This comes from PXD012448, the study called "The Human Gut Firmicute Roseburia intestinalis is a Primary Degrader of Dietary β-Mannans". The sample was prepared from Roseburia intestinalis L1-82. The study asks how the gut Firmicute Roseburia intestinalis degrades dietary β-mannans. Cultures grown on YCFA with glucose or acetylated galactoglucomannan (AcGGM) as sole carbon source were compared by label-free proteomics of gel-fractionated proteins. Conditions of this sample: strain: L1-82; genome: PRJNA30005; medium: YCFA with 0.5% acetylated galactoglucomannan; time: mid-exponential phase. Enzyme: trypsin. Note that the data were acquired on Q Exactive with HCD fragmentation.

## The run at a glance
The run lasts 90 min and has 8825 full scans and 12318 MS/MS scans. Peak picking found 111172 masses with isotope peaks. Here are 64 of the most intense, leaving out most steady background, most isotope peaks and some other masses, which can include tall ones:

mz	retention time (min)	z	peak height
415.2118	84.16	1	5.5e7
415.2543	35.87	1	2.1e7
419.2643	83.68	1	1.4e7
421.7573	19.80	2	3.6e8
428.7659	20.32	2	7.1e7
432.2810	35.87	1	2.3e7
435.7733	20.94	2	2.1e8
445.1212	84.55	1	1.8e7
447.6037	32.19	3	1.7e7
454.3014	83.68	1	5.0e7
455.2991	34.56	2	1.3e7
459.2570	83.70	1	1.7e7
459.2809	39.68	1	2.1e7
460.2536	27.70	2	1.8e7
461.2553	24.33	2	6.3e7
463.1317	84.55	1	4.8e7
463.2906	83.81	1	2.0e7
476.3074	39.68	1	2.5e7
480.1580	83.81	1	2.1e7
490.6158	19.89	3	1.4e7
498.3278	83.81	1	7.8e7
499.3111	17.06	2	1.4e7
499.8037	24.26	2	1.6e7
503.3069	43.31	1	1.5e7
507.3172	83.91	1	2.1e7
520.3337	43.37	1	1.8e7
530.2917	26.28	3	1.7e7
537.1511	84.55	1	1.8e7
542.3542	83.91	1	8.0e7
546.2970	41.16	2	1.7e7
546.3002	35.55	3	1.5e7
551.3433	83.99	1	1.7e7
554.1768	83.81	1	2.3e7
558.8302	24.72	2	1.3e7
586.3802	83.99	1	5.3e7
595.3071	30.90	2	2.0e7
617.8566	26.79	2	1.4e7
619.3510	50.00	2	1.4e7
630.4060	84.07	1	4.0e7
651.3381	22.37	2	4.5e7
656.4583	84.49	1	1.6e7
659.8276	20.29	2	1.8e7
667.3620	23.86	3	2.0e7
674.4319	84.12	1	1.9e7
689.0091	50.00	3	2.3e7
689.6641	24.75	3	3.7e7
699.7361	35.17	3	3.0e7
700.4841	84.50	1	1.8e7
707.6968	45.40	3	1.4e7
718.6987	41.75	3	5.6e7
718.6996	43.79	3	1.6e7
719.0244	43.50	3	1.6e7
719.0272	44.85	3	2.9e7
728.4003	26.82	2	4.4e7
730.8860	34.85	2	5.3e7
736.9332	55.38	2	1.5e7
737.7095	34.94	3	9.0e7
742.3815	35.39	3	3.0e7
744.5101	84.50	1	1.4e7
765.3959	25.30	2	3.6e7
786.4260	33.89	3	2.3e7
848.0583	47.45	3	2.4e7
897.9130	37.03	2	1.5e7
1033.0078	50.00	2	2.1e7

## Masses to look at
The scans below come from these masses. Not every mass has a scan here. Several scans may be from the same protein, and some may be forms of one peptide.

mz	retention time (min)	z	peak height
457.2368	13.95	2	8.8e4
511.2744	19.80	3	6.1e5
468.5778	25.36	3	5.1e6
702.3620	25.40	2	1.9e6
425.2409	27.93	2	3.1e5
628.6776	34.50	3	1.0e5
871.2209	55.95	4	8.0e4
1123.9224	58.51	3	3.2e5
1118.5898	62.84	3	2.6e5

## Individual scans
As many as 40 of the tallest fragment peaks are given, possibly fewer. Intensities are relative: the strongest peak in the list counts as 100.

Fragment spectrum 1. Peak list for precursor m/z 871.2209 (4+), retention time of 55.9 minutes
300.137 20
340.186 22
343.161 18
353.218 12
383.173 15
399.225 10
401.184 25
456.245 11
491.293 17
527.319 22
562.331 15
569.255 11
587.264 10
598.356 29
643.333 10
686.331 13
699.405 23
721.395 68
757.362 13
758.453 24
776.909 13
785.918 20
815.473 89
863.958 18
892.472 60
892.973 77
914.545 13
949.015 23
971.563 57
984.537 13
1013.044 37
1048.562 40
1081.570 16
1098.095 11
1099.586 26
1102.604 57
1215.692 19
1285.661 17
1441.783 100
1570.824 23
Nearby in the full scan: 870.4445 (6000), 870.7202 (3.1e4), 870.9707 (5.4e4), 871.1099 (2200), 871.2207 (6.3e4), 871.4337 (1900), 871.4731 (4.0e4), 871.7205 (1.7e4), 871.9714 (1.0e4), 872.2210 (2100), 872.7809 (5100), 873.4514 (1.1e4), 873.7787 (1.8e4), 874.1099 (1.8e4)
Fragment annotation:
y14: 1441.783
y8: 815.473
y18++ 13C: 892.973
y14++: 721.395
y18++: 892.472
y11: 1102.604
y10: 971.563
y22++: 1048.562
y21++: 1013.044
b6: 598.356
b11: 1099.586
int(TPMA): 401.184
y7: 758.453
y19++: 949.015
y15: 1570.824
b7: 699.405
int(PEI): 340.186
int(PMA): 300.137
y15++: 785.918
y12: 1215.692
int(GGVE): 343.161
y17++: 863.958
y4: 491.293
b12: 1285.661
b11-H2O: 1081.570
y5: 562.331
int(PMATWV): 686.331
y20++: 984.537
y9: 914.545
y15-H2O++: 776.909
int(VGPV): 353.218
int(PVAST): 456.245
y23++: 1098.095
int(ELGV): 399.225
int(PMATW): 587.264
b12++: 643.333
Proposed peptides:
1. AKELGVTPMATWVAGALGGVEPEIMGVGPVASTRK at M+2 | 99%
From: Acetyl-CoA acetyltransferase (ROSINTL182_05039, C7G582)

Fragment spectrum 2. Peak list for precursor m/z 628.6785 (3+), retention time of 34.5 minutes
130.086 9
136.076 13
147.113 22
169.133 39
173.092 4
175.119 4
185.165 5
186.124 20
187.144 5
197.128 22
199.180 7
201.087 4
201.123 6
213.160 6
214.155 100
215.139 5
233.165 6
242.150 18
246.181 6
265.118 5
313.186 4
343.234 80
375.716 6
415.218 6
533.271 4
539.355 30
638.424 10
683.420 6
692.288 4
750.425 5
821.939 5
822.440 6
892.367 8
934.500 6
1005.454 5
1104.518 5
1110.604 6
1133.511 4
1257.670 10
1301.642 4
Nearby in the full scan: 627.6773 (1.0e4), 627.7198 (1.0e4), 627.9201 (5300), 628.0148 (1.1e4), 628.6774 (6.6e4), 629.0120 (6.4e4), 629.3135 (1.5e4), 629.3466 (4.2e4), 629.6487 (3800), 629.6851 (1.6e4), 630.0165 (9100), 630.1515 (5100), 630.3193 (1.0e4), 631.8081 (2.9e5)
Fragment annotation:
a2: 214.155
y3: 343.234
int(VP-CO): 169.133
y5: 539.355
int(VP): 197.128
y1: 147.113
int(GK): 186.124
b2: 242.150
y6: 638.424
y11: 1257.670
y1-NH3: 130.086
y2: 246.181
y15++ 13C: 822.440
int(IV): 213.160
y10: 1110.604
y15++: 821.939
int(IV-CO): 185.165
int(AE): 201.087
b3: 313.186
int(AE-CO): 173.092
b10: 1133.511
Proposed peptides:
1. [+57.0215]-AIAEGKFDDEIVPVPVK | 70%
From: Acetyl-CoA acetyltransferase (ROSINTL182_05039, C7G582), if the peptide is right

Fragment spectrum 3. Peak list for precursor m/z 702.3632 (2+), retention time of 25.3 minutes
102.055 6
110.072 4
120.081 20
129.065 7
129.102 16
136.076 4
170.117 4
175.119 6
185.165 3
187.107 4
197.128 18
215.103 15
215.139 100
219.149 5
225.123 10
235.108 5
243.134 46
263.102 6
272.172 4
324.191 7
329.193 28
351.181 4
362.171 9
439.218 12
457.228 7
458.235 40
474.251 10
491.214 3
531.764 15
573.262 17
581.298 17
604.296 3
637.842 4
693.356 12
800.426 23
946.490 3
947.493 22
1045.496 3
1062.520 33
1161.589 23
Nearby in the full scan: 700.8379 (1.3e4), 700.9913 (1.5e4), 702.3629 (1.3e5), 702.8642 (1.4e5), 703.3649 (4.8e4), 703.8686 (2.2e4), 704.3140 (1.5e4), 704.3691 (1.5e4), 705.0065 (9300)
Fragment annotation:
a2: 215.139
b2: 243.134
y4: 458.235
y9: 1062.520
y3: 329.193
y10: 1161.589
y7: 800.426
y8: 947.493
imm. F: 120.081
y5: 573.262
y10++: 581.298
int(VD): 215.103
y9++: 531.764
b4-H2O: 439.218
precursor-H2O++: 693.356
b2-H2O: 225.123
y8++: 474.251
int(VDF): 362.171
b4: 457.228
b3-H2O: 324.191
int(DF): 263.102
y1: 175.119
a1: 102.055
int(DF-CO): 235.108
y6++: 351.181
y11++: 637.842
int(VD-CO): 187.107
y2: 272.172
y9-NH3: 1045.496
b5: 604.296
b8: 946.490
Proposed peptides:
1. EIVDFVKDEGPR | 99%
From: Acetyl-CoA acetyltransferase (ROSINTL182_05039, C7G582)

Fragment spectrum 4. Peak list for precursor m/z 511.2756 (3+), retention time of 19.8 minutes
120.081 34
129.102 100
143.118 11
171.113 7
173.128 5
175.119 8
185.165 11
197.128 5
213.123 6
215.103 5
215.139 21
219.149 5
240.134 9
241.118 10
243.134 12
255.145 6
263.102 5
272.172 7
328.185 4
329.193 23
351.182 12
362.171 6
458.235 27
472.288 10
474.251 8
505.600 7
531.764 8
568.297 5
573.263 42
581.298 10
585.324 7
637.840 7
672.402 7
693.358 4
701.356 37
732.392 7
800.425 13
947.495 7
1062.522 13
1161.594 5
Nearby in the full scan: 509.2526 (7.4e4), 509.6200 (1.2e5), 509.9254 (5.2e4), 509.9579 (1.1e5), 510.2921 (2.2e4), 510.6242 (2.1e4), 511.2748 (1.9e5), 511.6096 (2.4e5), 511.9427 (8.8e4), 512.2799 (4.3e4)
Against scan 3, the neutral mass is about 128.09 Da heavier. The peaks in common include that scan's y7, y8, y8++, y9, y9++, y10, y10++ and y11++. Moved by the same mass: that scan's b4 to 585.324 (b5 here), b5 to 732.392 (b6 here).
Fragment annotation:
y5: 573.263
y6: 701.356
imm. F: 120.081
y4: 458.235
y3: 329.193
int(EI-CO): 215.139
y9: 1062.522
y7: 800.425
y6++: 351.182
int(EI): 243.134
y10++: 581.298
b2-NH3: 241.118
b2-H2O: 240.134
y1: 175.119
y8++: 474.251
y9++: 531.764
y8: 947.495
y11++: 637.840
y2: 272.172
b6: 732.392
precursor-NH3+++: 505.600
b5: 585.324
int(VDF): 362.171
y2-NH3: 255.145
int(VD): 215.103
y10: 1161.594
b5-NH3: 568.297
int(DF): 263.102
y12-H2O++: 693.358
int(IVD): 328.185
Proposed peptides:
1. KEIVDFVKDEGPR | 99%
From: Acetyl-CoA acetyltransferase (ROSINTL182_05039, C7G582)

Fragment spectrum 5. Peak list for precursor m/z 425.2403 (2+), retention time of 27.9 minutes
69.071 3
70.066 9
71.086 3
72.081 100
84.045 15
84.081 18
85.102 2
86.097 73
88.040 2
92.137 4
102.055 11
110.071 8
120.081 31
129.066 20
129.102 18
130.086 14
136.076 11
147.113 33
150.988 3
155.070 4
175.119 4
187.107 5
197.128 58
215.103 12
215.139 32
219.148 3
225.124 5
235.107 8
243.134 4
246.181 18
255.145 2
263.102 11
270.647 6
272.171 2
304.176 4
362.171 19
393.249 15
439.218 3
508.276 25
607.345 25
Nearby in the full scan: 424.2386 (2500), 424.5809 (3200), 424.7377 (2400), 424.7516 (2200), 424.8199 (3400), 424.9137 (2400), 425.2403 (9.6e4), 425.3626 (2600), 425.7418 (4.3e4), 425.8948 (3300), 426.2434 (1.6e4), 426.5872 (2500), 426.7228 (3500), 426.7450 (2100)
Compared with scan 3, the neutral mass is about 554.25 Da lighter. Recurring here: that scan's b2. Shifted by that mass, divided by the ion's charge: scan 3's y7 to 246.181 (y2 here), y8 to 393.249 (y3 here), y9 to 508.276 (y4 here), y10 to 607.345 (y5 here), y10++ to 304.176 (y5++ here).
Fragment annotation:
imm. V: 72.081
imm. L/I: 86.097
y1: 147.113
a2: 215.139
imm. F: 120.081
y5: 607.345
y4: 508.276
int(VDF): 362.171
imm. K-NH3: 84.081
y2: 246.181
y1-H2O: 129.102
imm. E-H2O: 84.045
y3: 393.249
y1-NH3: 130.086
int(VD): 215.103
int(DF): 263.102
a1: 102.055
int(DF-CO): 235.107
int(VD-CO): 187.107
b2-H2O: 225.124
y5++: 304.176
b2: 243.134
b4-H2O: 439.218
imm. D: 88.040
Proposed peptides:
1. EIVDFVK | 98%
From: Acetyl-CoA acetyltransferase (ROSINTL182_05039, C7G582)

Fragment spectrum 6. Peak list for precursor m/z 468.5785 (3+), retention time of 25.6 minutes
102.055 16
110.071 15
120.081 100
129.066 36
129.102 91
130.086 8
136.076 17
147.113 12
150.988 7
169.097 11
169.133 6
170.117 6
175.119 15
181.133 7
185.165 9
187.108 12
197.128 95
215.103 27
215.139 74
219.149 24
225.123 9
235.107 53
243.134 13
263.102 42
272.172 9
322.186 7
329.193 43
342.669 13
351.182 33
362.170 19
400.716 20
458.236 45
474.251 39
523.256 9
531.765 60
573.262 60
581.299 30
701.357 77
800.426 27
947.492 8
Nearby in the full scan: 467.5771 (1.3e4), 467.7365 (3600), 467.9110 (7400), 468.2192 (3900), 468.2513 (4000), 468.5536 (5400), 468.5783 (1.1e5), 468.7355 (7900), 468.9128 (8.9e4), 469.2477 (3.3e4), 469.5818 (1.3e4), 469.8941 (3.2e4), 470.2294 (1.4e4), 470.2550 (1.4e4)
The same neutral mass as scan 3, in a different charge state and at about the same time. The peaks in common include that scan's y4, y5, y6++, y7, y8, y8++, y9++ and y10++.
Fragment annotation:
imm. F: 120.081
y6: 701.357
a2: 215.139
y5: 573.262
y9++: 531.765
int(DF-CO): 235.107
y4: 458.236
y3: 329.193
int(DF): 263.102
y8++: 474.251
y6++: 351.182
y10++: 581.299
int(VD): 215.103
y7: 800.426
y7++: 400.716
int(VDF): 362.170
a1: 102.055
y1: 175.119
y6-NH3++: 342.669
b2: 243.134
int(VD-CO): 187.108
b2-H2O: 225.123
y2: 272.172
y9-NH3++: 523.256
y8: 947.492
Proposed peptides:
1. EIVDFVKDEGPR | 99%
From: Acetyl-CoA acetyltransferase (ROSINTL182_05039, C7G582)

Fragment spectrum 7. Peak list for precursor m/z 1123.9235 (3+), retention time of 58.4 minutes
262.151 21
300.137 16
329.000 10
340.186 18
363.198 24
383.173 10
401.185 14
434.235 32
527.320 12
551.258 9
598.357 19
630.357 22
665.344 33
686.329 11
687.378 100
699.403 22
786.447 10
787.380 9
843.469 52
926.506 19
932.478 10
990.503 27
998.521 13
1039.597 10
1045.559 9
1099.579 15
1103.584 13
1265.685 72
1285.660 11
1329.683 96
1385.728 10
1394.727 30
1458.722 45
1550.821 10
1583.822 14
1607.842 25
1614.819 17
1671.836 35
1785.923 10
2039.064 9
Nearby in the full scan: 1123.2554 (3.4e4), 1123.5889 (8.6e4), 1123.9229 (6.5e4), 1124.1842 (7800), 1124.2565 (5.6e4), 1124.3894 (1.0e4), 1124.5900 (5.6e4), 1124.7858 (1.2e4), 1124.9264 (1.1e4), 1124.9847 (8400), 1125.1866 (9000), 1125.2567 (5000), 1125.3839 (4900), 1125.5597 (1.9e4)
Fragment annotation:
y7: 687.378
y13: 1329.683
y13-CH4SO: 1265.685
y9: 843.469
y14: 1458.722
y17: 1671.836
y13++: 665.344
y4: 434.235
y14-CH4SO: 1394.727
y10: 990.503
y17-CH4SO: 1607.842
y3: 363.198
y6: 630.357
b7: 699.403
b6: 598.357
y10-CH4SO: 926.506
int(PEI): 340.186
y16: 1614.819
int(PMA): 300.137
b11: 1099.579
b16: 1583.822
int(TPMA): 401.185
y11: 1103.584
int(PMATWV): 686.329
b12: 1285.660
y8: 786.447
y16-CH4SO: 1550.821
b21: 2039.064
Proposed peptides:
1. AKELGVTPMATWVAGALGGVEPEIM[+15.9949]GVGPVASTR at M+2 | 99%
From: Acetyl-CoA acetyltransferase (ROSINTL182_05039, C7G582)

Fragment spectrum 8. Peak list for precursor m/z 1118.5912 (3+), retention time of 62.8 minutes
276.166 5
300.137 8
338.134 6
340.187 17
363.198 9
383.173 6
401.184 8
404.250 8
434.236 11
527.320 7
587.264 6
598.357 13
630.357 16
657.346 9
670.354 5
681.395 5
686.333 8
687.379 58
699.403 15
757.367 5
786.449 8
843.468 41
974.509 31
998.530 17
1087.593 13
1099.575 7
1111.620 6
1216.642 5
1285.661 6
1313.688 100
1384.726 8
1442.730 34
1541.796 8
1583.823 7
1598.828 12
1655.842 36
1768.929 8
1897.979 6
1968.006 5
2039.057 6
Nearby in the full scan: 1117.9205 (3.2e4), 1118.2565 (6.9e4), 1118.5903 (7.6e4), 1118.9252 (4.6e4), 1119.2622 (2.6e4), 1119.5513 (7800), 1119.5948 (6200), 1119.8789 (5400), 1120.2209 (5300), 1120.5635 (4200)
Fragment annotation:
y13: 1313.688
y7: 687.379
y9: 843.468
y17: 1655.842
y14: 1442.730
y10: 974.509
int(PEI): 340.187
b10: 998.530
y6: 630.357
b7: 699.403
y11: 1087.593
b6: 598.357
y16: 1598.828
y4: 434.236
y3: 363.198
y13++: 657.346
y8: 786.449
y18: 1768.929
int(PMA): 300.137
y15: 1541.796
int(PMATWV): 686.333
b13: 1384.726
int(TPMA): 401.184
b16: 1583.823
b11: 1099.575
b21: 2039.057
int(PMATW): 587.264
b12: 1285.661
y7-NH3: 670.354
b7-H2O: 681.395
y12: 1216.642
y2: 276.166
y21: 1968.006
Proposed peptides:
1. AKELGVTPMATWVAGALGGVEPEIMGVGPVASTR at M+2 | 99%
From: Acetyl-CoA acetyltransferase (ROSINTL182_05039, C7G582)

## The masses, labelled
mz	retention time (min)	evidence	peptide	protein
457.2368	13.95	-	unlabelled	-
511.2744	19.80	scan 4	KEIVDFVKDEGPR	Acetyl-CoA acetyltransferase (C7G582)
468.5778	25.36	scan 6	EIVDFVKDEGPR	Acetyl-CoA acetyltransferase (C7G582)
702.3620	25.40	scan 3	EIVDFVKDEGPR	Acetyl-CoA acetyltransferase (C7G582)
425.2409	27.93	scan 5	EIVDFVK	Acetyl-CoA acetyltransferase (C7G582)
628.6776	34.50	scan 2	[+57.0215]-AIAEGKFDDEIVPVPVK (uncertain)	Acetyl-CoA acetyltransferase (C7G582), if the peptide is right
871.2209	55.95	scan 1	AKELGVTPMATWVAGALGGVEPEIMGVGPVASTRK at M+2	Acetyl-CoA acetyltransferase (C7G582)
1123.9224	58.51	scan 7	AKELGVTPMATWVAGALGGVEPEIM[+15.9949]GVGPVASTR at M+2	Acetyl-CoA acetyltransferase (C7G582)
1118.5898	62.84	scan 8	AKELGVTPMATWVAGALGGVEPEIMGVGPVASTR at M+2	Acetyl-CoA acetyltransferase (C7G582)

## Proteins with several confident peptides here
- Scans 1, 3, 4, 5, 6, 7 and 8: 5 peptides of Acetyl-CoA acetyltransferase (ROSINTL182_05039, C7G582). These scans cover residues 215-227 and 272-306 of its 399 residues. Scan 2 may belong here too.